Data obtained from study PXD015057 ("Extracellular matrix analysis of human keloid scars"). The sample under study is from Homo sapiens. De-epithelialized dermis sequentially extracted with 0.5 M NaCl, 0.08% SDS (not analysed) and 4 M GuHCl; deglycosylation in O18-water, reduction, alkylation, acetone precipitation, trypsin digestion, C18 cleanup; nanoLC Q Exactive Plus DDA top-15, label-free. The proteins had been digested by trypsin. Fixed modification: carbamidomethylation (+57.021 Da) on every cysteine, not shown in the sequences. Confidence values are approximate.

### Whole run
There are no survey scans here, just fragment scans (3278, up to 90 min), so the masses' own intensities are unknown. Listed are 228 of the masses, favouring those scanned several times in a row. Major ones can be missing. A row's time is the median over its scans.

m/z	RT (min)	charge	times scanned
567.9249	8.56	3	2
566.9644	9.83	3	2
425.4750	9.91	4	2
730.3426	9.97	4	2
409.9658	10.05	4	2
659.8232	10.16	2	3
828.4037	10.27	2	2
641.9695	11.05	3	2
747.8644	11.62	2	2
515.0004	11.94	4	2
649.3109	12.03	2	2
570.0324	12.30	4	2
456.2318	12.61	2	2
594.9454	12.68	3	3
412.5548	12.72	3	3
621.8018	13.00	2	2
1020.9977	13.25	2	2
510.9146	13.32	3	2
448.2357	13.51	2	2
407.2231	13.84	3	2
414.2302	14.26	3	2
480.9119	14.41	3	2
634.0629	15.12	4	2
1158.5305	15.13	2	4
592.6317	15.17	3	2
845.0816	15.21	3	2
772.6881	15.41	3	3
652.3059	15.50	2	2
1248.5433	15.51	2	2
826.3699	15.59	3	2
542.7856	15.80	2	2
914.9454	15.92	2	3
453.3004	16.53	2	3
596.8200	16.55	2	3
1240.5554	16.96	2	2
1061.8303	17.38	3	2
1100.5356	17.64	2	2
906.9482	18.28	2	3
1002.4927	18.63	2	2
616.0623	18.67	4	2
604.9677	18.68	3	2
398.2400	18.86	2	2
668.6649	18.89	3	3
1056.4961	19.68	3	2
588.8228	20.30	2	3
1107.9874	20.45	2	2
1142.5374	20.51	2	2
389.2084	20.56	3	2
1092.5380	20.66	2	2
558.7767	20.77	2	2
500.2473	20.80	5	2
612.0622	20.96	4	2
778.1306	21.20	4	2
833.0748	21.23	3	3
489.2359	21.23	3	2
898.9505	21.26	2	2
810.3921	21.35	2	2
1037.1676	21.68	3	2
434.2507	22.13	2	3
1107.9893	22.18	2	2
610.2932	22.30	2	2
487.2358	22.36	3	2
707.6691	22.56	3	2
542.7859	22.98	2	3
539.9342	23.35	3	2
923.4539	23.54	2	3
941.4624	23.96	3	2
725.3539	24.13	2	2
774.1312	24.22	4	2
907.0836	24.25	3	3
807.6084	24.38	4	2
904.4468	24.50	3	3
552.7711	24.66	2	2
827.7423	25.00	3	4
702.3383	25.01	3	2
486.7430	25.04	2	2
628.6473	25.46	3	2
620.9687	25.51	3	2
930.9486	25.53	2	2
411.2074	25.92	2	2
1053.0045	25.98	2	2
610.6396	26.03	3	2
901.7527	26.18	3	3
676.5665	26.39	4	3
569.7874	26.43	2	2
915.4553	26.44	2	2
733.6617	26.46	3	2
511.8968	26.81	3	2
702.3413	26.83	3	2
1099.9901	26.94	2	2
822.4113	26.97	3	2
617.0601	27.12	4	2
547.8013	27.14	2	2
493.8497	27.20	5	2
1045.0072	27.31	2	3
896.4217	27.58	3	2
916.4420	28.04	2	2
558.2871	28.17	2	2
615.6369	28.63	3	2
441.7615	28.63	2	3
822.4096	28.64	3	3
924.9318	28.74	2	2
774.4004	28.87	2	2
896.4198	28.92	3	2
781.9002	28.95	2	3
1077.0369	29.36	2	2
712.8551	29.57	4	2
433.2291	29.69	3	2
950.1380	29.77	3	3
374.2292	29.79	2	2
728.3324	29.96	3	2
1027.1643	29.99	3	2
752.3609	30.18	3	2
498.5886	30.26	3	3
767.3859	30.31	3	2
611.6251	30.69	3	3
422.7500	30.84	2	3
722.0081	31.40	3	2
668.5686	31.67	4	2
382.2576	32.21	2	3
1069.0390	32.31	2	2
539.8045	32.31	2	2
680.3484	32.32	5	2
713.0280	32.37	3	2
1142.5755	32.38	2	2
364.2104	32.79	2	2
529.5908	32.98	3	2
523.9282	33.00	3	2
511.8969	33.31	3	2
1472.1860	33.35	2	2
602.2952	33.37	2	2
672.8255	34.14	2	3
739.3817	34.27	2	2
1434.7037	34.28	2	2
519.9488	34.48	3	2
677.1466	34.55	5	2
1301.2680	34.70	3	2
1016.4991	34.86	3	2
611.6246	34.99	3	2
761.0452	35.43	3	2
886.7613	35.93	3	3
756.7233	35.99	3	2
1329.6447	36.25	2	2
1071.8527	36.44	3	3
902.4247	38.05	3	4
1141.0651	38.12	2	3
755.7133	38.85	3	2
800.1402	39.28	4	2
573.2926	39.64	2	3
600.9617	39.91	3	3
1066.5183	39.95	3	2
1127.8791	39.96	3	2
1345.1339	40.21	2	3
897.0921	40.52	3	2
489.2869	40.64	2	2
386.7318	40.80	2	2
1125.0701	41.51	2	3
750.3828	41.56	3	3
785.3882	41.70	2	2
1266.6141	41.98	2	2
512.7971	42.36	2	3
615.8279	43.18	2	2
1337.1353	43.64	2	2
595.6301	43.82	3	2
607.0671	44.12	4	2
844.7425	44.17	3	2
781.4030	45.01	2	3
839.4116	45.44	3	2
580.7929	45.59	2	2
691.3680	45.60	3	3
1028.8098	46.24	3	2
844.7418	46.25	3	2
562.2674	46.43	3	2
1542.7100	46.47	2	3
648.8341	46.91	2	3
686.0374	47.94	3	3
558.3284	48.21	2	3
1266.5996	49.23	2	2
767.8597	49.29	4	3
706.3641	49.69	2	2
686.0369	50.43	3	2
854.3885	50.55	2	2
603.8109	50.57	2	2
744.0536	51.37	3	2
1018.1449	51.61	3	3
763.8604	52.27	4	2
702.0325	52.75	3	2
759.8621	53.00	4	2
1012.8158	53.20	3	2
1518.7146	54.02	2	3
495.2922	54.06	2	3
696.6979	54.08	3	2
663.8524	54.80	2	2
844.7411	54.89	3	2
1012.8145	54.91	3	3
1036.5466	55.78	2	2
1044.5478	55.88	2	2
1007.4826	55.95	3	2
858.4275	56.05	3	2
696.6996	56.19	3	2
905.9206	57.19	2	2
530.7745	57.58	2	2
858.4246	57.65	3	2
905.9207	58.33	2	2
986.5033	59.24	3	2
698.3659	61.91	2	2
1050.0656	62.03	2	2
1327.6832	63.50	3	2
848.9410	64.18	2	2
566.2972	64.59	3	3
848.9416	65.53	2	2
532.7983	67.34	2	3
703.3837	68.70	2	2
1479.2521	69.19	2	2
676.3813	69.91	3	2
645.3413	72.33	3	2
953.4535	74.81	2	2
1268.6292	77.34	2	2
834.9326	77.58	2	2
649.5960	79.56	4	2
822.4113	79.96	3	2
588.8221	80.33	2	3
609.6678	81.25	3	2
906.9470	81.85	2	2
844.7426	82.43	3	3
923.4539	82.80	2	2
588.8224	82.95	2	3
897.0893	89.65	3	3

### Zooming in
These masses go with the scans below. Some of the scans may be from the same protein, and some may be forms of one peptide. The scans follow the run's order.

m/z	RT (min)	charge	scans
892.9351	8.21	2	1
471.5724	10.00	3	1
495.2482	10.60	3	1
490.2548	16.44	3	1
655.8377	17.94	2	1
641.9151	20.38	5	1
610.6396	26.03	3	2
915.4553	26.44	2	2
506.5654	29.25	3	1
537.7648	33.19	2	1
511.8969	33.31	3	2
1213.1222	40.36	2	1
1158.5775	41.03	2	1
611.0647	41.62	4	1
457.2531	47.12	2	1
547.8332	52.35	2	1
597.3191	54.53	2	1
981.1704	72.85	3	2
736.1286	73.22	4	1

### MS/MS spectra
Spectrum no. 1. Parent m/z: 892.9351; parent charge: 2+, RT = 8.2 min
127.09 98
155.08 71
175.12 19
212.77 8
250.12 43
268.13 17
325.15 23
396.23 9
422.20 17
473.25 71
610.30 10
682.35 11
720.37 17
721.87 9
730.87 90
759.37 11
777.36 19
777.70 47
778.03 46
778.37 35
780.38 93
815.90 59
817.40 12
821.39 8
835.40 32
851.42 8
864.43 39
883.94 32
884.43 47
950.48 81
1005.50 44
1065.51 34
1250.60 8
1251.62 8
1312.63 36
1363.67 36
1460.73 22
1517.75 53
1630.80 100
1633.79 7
Likeliest peptide: GPP[Oxidation]GPP[Oxidation]GKDGLP[Oxidation]GHP[Oxidation]GQR
Estimated confidence: 75%
Other possibilities: none
Source protein: Collagen alpha-1(V) chain (COL5A1, P20908) (or a close relative), if the peptide is right
Ion assignments:
  175.12 y1
  473.25 y4
  610.30 y5
  780.38 y7
  950.48 y9
  1065.51 y10
  1363.67 y13
  682.35 y13++
  1460.73 y14
  730.87 y14++
  1517.75 y15
  1630.80 y16
  815.90 y16++
  864.43 y17++
  155.08 b2
  268.13 b3
  325.15 b4
  422.20 b5
  720.37 b8
  835.40 b9
  1005.50 b11
  1312.63 b14
  721.87 y14-H2O++
  250.12 b3-H2O
  127.09 a2
  883.94 parent-H2O++
  884.43 parent-NH3++
  396.23 PP[Oxidation]GK internal

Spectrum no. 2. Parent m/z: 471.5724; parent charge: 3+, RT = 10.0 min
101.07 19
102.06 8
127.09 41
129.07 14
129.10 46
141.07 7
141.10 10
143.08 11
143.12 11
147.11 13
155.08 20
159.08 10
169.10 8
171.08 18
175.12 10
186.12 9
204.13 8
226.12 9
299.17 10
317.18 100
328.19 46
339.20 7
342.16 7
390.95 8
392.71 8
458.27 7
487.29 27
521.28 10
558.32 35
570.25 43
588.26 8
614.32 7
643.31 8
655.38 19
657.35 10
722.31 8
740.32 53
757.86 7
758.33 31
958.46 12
Likeliest peptide: EGTKGDP[Oxidation]GPAGLP[Oxidation]GK
Estimated confidence: 75%
Other possibilities: none
Source protein: Collagen alpha-1(V) chain (COL5A1, P20908), if the peptide is right
Ion assignments:
  147.11 y1
  204.13 y2
  317.18 y3
  487.29 y5
  558.32 y6
  655.38 y7
  328.19 y7++
  588.26 b6
  758.33 b8
  129.10 y1-H2O
  186.12 y2-H2O
  299.17 y3-H2O
  570.25 b6-H2O
  342.16 b7-H2O++
  740.32 b8-H2O
  102.06 a1
  159.08 a2
  101.07 AG-CO internal
  127.09 GP-CO internal
  129.07 AG internal
  141.10 PA-CO internal
  143.08 P[Oxidation]G-CO internal
  155.08 GP internal
  169.10 PA internal
  171.08 P[Oxidation]G internal
  226.12 GPA internal
  339.20 PAGL internal

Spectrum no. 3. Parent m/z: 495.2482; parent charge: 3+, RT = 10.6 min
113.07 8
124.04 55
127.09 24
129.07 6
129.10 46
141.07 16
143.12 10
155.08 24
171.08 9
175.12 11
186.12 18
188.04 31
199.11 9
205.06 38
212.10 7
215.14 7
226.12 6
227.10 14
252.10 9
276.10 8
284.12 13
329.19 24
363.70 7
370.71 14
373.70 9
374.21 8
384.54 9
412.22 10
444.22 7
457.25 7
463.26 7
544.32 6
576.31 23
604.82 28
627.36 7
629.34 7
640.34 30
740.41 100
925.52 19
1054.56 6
Likeliest peptide: GM[Oxidation]AGPEGKP[Oxidation]GLQGPR
Estimated confidence: 90%
Other possibilities: none
Source protein: Collagen alpha-1(VII) chain (COL7A1, Q02388)
Ion assignments:
  175.12 y1
  329.19 y3
  457.25 y4
  627.36 y6
  740.41 y7
  370.71 y7++
  925.52 y9
  463.26 y9++
  1054.56 y10
  576.31 y11++
  604.82 y12++
  640.34 y13++
  205.06 b2
  276.10 b3
  141.07 b2-CH4SO
  212.10 b3-CH4SO
  127.09 GP-CO internal
  129.07 AG internal
  155.08 GP internal
  171.08 P[Oxidation]G internal
  186.12 GK internal
  199.11 PE-CO internal
  226.12 AGP internal
  227.10 PE internal
  284.12 GPE internal

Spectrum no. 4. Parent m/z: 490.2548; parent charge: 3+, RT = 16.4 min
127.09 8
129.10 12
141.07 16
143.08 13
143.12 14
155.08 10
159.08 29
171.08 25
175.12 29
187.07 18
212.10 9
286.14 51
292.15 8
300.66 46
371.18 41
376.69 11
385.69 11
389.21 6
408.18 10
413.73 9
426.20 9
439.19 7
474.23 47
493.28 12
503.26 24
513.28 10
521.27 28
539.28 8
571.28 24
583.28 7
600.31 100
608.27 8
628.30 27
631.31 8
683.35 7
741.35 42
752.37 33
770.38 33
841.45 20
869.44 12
Likeliest peptide: GLRGEP[Oxidation]GSVPNVDR
Estimated confidence: 70%
Other possibilities: none
Source protein: Collagen alpha-1(VII) chain (COL7A1, Q02388), if the peptide is right
Ion assignments:
  175.12 y1
  389.21 y3
  503.26 y4
  600.31 y5
  300.66 y5++
  513.28 b5
  683.35 b7
  770.38 b8
  385.69 b8++
  869.44 b9
  583.28 y5-NH3
  292.15 y5-NH3++
  752.37 b8-H2O
  376.69 b8-H2O++
  143.12 a2
  841.45 a9
  143.08 P[Oxidation]G-CO internal
  159.08 GE-CO internal
  171.08 P[Oxidation]G internal
  187.07 GE internal
  212.10 PN internal
  426.20 PNVD internal

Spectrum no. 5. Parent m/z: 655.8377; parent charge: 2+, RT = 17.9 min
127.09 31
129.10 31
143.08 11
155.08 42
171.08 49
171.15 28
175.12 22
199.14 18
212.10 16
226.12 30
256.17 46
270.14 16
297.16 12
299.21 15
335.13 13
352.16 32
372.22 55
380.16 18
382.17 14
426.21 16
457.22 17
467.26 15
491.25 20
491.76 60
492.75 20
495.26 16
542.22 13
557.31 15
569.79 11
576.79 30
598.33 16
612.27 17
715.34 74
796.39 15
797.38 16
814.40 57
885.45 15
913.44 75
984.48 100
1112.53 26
Likeliest peptide: VVGAP[Oxidation]GVP[Oxidation]GAP[Oxidation]GER
Estimated confidence: 40%
Other possibilities: none
Source protein: Collagen alpha-1(VII) chain (COL7A1, Q02388), if the peptide is right
Ion assignments:
  175.12 y1
  715.34 y7
  814.40 y8
  984.48 y10
  1112.53 y12
  199.14 b2
  256.17 b3
  796.39 y8-H2O
  797.38 y8-NH3
  171.15 a2
  270.14 P[Oxidation]GV internal

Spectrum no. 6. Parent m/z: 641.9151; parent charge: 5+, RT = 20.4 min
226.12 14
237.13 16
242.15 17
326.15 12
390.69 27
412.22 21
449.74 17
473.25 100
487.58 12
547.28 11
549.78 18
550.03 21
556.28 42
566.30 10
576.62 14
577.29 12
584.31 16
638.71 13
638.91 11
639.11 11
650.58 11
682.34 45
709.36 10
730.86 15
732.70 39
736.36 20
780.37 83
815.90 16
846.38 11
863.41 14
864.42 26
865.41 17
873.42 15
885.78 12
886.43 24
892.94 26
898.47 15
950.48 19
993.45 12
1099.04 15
Likeliest peptide: GPNGPQGPTGFP[Oxidation]GP[Oxidation]KGPP[Oxidation]GPP[Oxidation]GKDGLP[Oxidation]GHP[Oxidation]GQR
Estimated confidence: 20%
Other possibilities: GPNGP[Oxidation]QGPTGFP[Oxidation]GPKGPP[Oxidation]GPP[Oxidation]GKDGLP[Oxidation]GHP[Oxidation]GQR (5%); GPNGPQGP[Oxidation]TGFP[Oxidation]GPKGPP[Oxidation]GPP[Oxidation]GKDGLP[Oxidation]GHP[Oxidation]GQR (5%)
The fragments leave the site open.
Source protein: Collagen alpha-1(V) chain (COL5A1, P20908), if the peptide is right
Ion assignments for the first candidate:
  473.25 y4
  237.13 y4++
  780.37 y7
  390.69 y7++
  950.48 y9
  682.34 y13++
  730.86 y14++
  487.58 y14+++
  815.90 y16++
  864.42 y17++
  576.62 y17+++
  892.94 y18++
  732.70 y22+++
  885.78 y27+++
  326.15 b4
  863.41 b10
  873.42 b19++
  846.38 b10-NH3
  993.45 b11-NH3
  226.12 PQ internal
  242.15 P[Oxidation]K internal
  412.22 P[Oxidation]GP[Oxidation]K internal
  566.30 P[Oxidation]GP[Oxidation]KGP internal
  584.31 P[Oxidation]GKDGL internal

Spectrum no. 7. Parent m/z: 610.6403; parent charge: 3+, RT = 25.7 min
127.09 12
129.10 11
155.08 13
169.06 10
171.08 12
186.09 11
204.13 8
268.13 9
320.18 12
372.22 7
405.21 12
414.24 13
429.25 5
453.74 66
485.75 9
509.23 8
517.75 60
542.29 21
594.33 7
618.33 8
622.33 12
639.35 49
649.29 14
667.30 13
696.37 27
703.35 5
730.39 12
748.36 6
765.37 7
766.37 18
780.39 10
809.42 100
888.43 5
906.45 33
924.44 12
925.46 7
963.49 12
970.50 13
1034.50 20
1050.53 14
Likeliest peptide: TGPP[Oxidation]GPSGISGPP[Oxidation]GPP[Oxidation]GPAGK
Estimated confidence: 60%
Other possibilities: none
Source protein: Collagen alpha-2(I) chain (COL1A2, P08123), if the peptide is right
Ion assignments:
  204.13 y2
  372.22 y4
  429.25 y5
  542.29 y6
  639.35 y7
  320.18 y7++
  696.37 y8
  809.42 y9
  405.21 y9++
  453.74 y10++
  963.49 y11
  1050.53 y12
  667.30 b8
  780.39 b9
  924.44 b11
  129.10 y1-H2O
  622.33 y7-NH3
  649.29 b8-H2O
  127.09 GP-CO internal
  155.08 GP internal
  171.08 P[Oxidation]G internal
  268.13 GPP[Oxidation] internal
  509.23 PP[Oxidation]GPSG internal

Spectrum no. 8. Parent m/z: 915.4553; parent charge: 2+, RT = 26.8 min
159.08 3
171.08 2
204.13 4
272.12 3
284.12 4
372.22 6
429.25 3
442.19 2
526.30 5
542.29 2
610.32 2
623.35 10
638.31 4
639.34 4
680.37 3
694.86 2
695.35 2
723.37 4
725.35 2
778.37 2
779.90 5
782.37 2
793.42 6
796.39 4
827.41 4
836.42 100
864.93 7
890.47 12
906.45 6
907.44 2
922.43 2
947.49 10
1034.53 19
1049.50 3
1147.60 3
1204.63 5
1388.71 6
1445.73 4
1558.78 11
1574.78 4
Likeliest peptide: TGP[Oxidation]P[Oxidation]GPSGISGPP[Oxidation]GPPGPAGK
Estimated confidence: 90%
Other possibilities: none
Source protein: Collagen alpha-2(I) chain (COL1A2, P08123)
Ion assignments:
  204.13 y2
  372.22 y4
  429.25 y5
  526.30 y6
  623.35 y7
  680.37 y8
  793.42 y9
  890.47 y10
  947.49 y11
  1034.53 y12
  1147.60 y13
  1204.63 y14
  1388.71 y16
  694.86 y16++
  1445.73 y17
  723.37 y17++
  1558.78 y18
  779.90 y18++
  836.42 y19++
  864.93 y20++
  159.08 b2
  272.12 b3
  442.19 b5
  796.39 b9
  827.41 y19-H2O++
  778.37 b9-H2O
  922.43 b11-H2O
  906.45 parent-H2O++
  171.08 GP[Oxidation] internal
  284.12 GP[Oxidation]P[Oxidation] internal

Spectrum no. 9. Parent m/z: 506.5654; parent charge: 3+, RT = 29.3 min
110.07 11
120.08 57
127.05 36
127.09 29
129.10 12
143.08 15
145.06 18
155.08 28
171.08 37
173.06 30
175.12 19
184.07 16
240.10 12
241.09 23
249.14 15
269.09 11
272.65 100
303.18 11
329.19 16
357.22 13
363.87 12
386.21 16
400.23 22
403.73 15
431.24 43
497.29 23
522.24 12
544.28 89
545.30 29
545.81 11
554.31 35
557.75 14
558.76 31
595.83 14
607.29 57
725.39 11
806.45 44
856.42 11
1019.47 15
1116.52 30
Likeliest peptide: GDGGPPGMTGFP[Oxidation]GAAGR
Estimated confidence: 40%
Other possibilities: none
Source protein: Collagen alpha-2(I) chain (COL1A2, P08123), if the peptide is right
Ion assignments:
  175.12 y1
  303.18 y3
  431.24 y5
  544.28 y6
  272.65 y6++
  173.06 b2
  1019.47 y11-H2O
  1116.52 y12-H2O
  558.76 y12-H2O++
  607.29 y13-H2O++
  269.09 b4-H2O
  145.06 a2
  127.09 GP-CO internal
  143.08 AA internal
  155.08 GP internal
  171.08 P[Oxidation]G internal
  120.08 imm. F

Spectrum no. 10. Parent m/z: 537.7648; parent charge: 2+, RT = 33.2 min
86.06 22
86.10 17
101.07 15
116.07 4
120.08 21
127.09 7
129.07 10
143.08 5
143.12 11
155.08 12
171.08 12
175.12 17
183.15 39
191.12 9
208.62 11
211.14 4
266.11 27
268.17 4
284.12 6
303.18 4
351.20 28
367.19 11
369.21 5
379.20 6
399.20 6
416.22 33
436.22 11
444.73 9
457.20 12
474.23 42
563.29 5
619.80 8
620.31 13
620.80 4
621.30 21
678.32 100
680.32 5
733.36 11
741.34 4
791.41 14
Likeliest peptide: EGPIGFP[Oxidation]GER
Estimated confidence: 70%
Other possibilities: none
Source protein: Collagen alpha-1(VII) chain (COL7A1, Q02388), if the peptide is right
Ion assignments:
  175.12 y1
  474.23 y4
  621.30 y5
  678.32 y6
  791.41 y7
  444.73 y8++
  284.12 b3
  457.20 y4-NH3
  266.11 b3-H2O
  379.20 b4-H2O
  436.22 b5-H2O
  127.09 GP-CO internal
  143.08 P[Oxidation]G-CO internal
  155.08 GP internal
  171.08 P[Oxidation]G internal
  183.15 PI-CO internal
  211.14 PI internal
  268.17 GPI internal
  86.10 imm. L/I
  120.08 imm. F

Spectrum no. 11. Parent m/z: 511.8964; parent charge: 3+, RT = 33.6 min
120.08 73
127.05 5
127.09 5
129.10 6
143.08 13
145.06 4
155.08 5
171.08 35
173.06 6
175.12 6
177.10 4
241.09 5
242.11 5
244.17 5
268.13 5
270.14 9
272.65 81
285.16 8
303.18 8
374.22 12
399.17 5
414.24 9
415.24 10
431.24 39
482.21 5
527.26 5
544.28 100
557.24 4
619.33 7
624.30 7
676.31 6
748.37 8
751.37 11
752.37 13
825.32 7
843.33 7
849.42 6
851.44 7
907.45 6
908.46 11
Likeliest peptide: GDGGPP[Oxidation]GMTGFP[Oxidation]GAAGR
Estimated confidence: 65%
Other possibilities: none
Source protein: Collagen alpha-2(I) chain (COL1A2, P08123), if the peptide is right
Ion assignments:
  175.12 y1
  303.18 y3
  374.22 y4
  431.24 y5
  544.28 y6
  272.65 y6++
  748.37 y8
  849.42 y9
  624.30 y13++
  173.06 b2
  843.33 b10
  527.26 y6-NH3
  825.32 b10-H2O
  145.06 a2
  127.09 GP-CO internal
  143.08 AA internal
  155.08 GP internal
  171.08 P[Oxidation]G internal
  242.11 P[Oxidation]GA internal
  268.13 GPP[Oxidation] internal
  399.17 PP[Oxidation]GM internal
  557.24 PP[Oxidation]GMTG internal
  120.08 imm. F

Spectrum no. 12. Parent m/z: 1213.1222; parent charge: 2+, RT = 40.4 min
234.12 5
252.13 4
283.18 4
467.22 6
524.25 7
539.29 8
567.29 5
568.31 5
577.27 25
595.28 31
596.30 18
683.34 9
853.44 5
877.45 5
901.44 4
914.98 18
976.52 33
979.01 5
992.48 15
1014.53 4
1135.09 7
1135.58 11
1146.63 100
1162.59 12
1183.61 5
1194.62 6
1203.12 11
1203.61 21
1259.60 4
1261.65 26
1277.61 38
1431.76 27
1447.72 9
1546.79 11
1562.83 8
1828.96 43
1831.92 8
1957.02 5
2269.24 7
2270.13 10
Likeliest peptide: GPAGPSGPAGKDGRTGHPGTVGPAGIR via the M+1 peak
Estimated confidence: 55%
Other possibilities: none
Source protein: Collagen alpha-2(I) chain (COL1A2, P08123), if the peptide is right
Ion assignments:
  1135.58 y25++
  467.22 b6
  524.25 b7
  877.45 b11
  992.48 b12
  1014.53 y22-NH3++
  1203.61 parent-H2O++

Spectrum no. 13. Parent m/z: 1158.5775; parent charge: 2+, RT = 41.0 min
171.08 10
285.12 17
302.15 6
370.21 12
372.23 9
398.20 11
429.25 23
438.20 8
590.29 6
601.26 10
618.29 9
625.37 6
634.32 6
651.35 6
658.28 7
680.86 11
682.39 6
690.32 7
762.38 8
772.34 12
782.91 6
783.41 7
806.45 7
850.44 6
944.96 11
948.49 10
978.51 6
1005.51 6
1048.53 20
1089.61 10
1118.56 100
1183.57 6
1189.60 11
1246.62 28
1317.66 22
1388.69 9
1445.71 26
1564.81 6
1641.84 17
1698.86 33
Likeliest peptide: not identified

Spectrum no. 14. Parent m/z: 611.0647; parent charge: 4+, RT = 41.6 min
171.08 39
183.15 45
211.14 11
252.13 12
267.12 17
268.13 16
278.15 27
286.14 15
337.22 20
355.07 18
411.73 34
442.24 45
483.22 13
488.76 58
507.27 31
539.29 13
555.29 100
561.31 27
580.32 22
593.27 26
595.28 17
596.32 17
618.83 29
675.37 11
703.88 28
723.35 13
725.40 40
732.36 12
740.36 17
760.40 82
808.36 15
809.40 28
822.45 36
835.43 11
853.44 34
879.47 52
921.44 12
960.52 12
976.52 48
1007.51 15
Likeliest peptide: GARGPTGKPGPKGTSGGDGPPGPPGER
Estimated confidence: 90%
Other possibilities: none
Source protein: Collagen alpha-1(XI) chain (COL11A1, P12107)
Ion assignments:
  555.29 y5
  278.15 y5++
  725.40 b8
  822.45 b9
  411.73 b9++
  879.47 b10
  976.52 b11
  488.76 b11++
  675.37 b15++
  703.88 b16++
  595.28 y6-NH3
  809.40 b19-H2O++

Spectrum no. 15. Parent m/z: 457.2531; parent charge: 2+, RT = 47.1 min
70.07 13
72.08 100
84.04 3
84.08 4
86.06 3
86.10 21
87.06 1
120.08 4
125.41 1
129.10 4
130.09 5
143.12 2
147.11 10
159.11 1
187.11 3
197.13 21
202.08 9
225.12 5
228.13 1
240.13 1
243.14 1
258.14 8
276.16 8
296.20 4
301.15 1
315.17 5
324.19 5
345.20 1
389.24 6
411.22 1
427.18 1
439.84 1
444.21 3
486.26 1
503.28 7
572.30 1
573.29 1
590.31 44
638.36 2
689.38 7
Likeliest peptide: [Gln->pyro-Glu]-QLVSNLEK
Estimated confidence: 99%
Other possibilities: none
Source protein: Myosin-11 (MYH11, P35749)
Ion assignments:
  147.11 y1
  276.16 y2
  389.24 y3
  503.28 y4
  590.31 y5
  689.38 y6
  345.20 y6++
  225.12 b2
  324.19 b3
  411.22 b4
  638.36 b6
  129.10 y1-H2O
  130.09 y1-NH3
  258.14 y2-H2O
  486.26 y4-NH3
  243.14 y4-H2O++
  572.30 y5-H2O
  573.29 y5-NH3
  84.04 a1
  197.13 a2
  296.20 a3
  159.11 VS-CO internal
  187.11 VS internal
  202.08 SN internal
  228.13 NL internal
  301.15 VSN internal
  315.17 SNL internal
  444.21 SNLE internal
  72.08 imm. V
  84.08 imm. K-NH3
  86.10 imm. L/I
  87.06 imm. N

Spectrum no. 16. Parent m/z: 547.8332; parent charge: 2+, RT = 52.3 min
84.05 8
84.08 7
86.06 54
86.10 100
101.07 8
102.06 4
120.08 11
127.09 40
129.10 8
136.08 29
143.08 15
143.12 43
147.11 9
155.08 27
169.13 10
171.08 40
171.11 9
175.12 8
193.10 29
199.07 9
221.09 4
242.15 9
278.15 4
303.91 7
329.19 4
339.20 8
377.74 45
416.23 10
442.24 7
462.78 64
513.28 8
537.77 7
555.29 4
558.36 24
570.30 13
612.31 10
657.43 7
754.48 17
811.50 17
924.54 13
Likeliest peptide: GLP[Oxidation]GPVGALGLK
Estimated confidence: 90%
Other possibilities: none
Source protein: Collagen alpha-1(V) chain (COL5A1, P20908)
Ion assignments:
  147.11 y1
  558.36 y6
  657.43 y7
  754.48 y8
  377.74 y8++
  811.50 y9
  924.54 y10
  462.78 y10++
  171.11 b2
  129.10 y1-H2O
  143.12 a2
  127.09 GP-CO internal
  143.08 P[Oxidation]G-CO internal
  155.08 GP internal
  171.08 P[Oxidation]G internal
  242.15 GAL internal
  84.08 imm. K-NH3
  86.10 imm. L/I

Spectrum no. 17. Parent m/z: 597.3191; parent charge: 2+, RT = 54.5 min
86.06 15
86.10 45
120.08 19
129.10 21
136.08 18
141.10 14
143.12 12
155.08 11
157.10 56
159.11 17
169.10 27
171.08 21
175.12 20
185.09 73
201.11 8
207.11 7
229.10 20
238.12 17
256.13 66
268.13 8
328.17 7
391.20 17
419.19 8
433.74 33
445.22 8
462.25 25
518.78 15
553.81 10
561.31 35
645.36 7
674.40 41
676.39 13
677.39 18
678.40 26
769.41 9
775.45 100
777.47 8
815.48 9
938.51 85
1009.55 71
Likeliest peptide: SPAYTLVWTR
Estimated confidence: 99%
Other possibilities: none
Source protein: Basement membrane-specific heparan sulfate proteoglycan core protein (HSPG2, P98160)
Ion assignments:
  175.12 y1
  462.25 y3
  561.31 y4
  674.40 y5
  775.45 y6
  938.51 y7
  1009.55 y8
  553.81 y9++
  185.09 b2
  256.13 b3
  419.19 b4
  445.22 y3-NH3
  238.12 b3-H2O
  157.10 a2
  391.20 a4
  141.10 PA-CO internal
  169.10 PA internal
  645.36 PAYTLV internal
  86.10 imm. L/I
  136.08 imm. Y

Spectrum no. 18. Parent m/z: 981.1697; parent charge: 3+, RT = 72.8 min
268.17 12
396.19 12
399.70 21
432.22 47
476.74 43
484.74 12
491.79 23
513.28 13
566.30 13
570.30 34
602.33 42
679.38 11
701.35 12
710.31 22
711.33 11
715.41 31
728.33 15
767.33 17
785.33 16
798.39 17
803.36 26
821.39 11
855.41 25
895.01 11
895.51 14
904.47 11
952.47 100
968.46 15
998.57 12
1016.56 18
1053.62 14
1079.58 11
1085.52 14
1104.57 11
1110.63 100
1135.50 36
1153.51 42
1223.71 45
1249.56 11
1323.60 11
Likeliest peptide: GPSGEAGTAGPP[Oxidation]GTP[Oxidation]GPQGLLGAPGILGLP[Oxidation]GSR
Estimated confidence: 35%
Other possibilities: none
Source protein: Collagen alpha-2(I) chain (COL1A2, P08123), if the peptide is right
Ion assignments:
  432.22 y4
  602.33 y6
  715.41 y7
  491.79 y10++
  1053.62 y11
  1110.63 y12
  1223.71 y13
  895.01 y19++
  728.33 b9
  785.33 b10
  1153.51 b14
  1323.60 b16
  710.31 b9-H2O
  767.33 b10-H2O
  1135.50 b14-H2O
  268.17 PGI internal
  396.19 P[Oxidation]GPQ internal
  895.51 y19++ M+1

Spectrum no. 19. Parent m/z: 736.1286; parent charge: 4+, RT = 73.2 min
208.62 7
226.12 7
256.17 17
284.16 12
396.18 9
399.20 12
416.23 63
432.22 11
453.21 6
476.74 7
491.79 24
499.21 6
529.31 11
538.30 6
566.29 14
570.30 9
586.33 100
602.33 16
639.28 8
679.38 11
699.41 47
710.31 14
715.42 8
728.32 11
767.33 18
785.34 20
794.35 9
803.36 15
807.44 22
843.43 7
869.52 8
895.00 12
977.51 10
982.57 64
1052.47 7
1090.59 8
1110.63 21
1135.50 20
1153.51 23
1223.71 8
Likeliest peptide: GPSGEAGTAGPP[Oxidation]GTP[Oxidation]GPQGLLGAP[Oxidation]GILGLPGSR
Estimated confidence: 35%
Other possibilities: none
Source protein: Collagen alpha-2(I) chain (COL1A2, P08123), if the peptide is right
Ion assignments:
  416.23 y4
  208.62 y4++
  529.31 y5
  586.33 y6
  699.41 y7
  869.52 y9
  982.57 y10
  491.79 y10++
  1110.63 y12
  1223.71 y13
  895.00 y19++
  499.21 b6
  728.32 b9
  785.34 b10
  1052.47 b13
  1153.51 b14
  399.20 y4-NH3
  639.28 b8-H2O
  710.31 b9-H2O
  767.33 b10-H2O
  1135.50 b14-H2O
  226.12 PQ internal
  284.16 P[Oxidation]GI internal
  566.29 P[Oxidation]GPQGL internal

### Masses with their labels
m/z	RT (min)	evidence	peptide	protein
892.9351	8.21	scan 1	GPP[Oxidation]GPP[Oxidation]GKDGLP[Oxidation]GHP[Oxidation]GQR (uncertain)	COL5A1 (or a close relative), if the peptide is right
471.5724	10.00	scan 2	EGTKGDP[Oxidation]GPAGLP[Oxidation]GK (uncertain)	COL5A1, if the peptide is right
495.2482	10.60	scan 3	GM[Oxidation]AGPEGKP[Oxidation]GLQGPR	COL7A1
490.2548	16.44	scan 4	GLRGEP[Oxidation]GSVPNVDR (uncertain)	COL7A1, if the peptide is right
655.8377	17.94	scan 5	VVGAP[Oxidation]GVP[Oxidation]GAP[Oxidation]GER (only a guess)	COL7A1, if the peptide is right
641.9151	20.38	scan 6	GPNGPQGPTGFP[Oxidation]GP[Oxidation]KGPP[Oxidation]GPP[Oxidation]GKDGLP[Oxidation]GHP[Oxidation]GQR (only a guess)	COL5A1, if the peptide is right
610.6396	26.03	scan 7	TGPP[Oxidation]GPSGISGPP[Oxidation]GPP[Oxidation]GPAGK (uncertain)	COL1A2, if the peptide is right
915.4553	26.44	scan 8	TGP[Oxidation]P[Oxidation]GPSGISGPP[Oxidation]GPPGPAGK	COL1A2
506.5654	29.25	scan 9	GDGGPPGMTGFP[Oxidation]GAAGR (only a guess)	COL1A2, if the peptide is right
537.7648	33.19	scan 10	EGPIGFP[Oxidation]GER (uncertain)	COL7A1, if the peptide is right
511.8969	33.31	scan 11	GDGGPP[Oxidation]GMTGFP[Oxidation]GAAGR (uncertain)	COL1A2, if the peptide is right
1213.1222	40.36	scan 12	GPAGPSGPAGKDGRTGHPGTVGPAGIR via the M+1 peak (uncertain)	COL1A2, if the peptide is right
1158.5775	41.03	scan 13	not assigned	-
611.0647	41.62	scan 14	GARGPTGKPGPKGTSGGDGPPGPPGER	COL11A1
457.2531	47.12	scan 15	[Gln->pyro-Glu]-QLVSNLEK	MYH11
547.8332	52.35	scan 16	GLP[Oxidation]GPVGALGLK	COL5A1
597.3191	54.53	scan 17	SPAYTLVWTR	HSPG2
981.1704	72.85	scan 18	GPSGEAGTAGPP[Oxidation]GTP[Oxidation]GPQGLLGAPGILGLP[Oxidation]GSR (only a guess)	COL1A2, if the peptide is right
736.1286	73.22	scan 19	GPSGEAGTAGPP[Oxidation]GTP[Oxidation]GPQGLLGAP[Oxidation]GILGLPGSR (only a guess)	COL1A2, if the peptide is right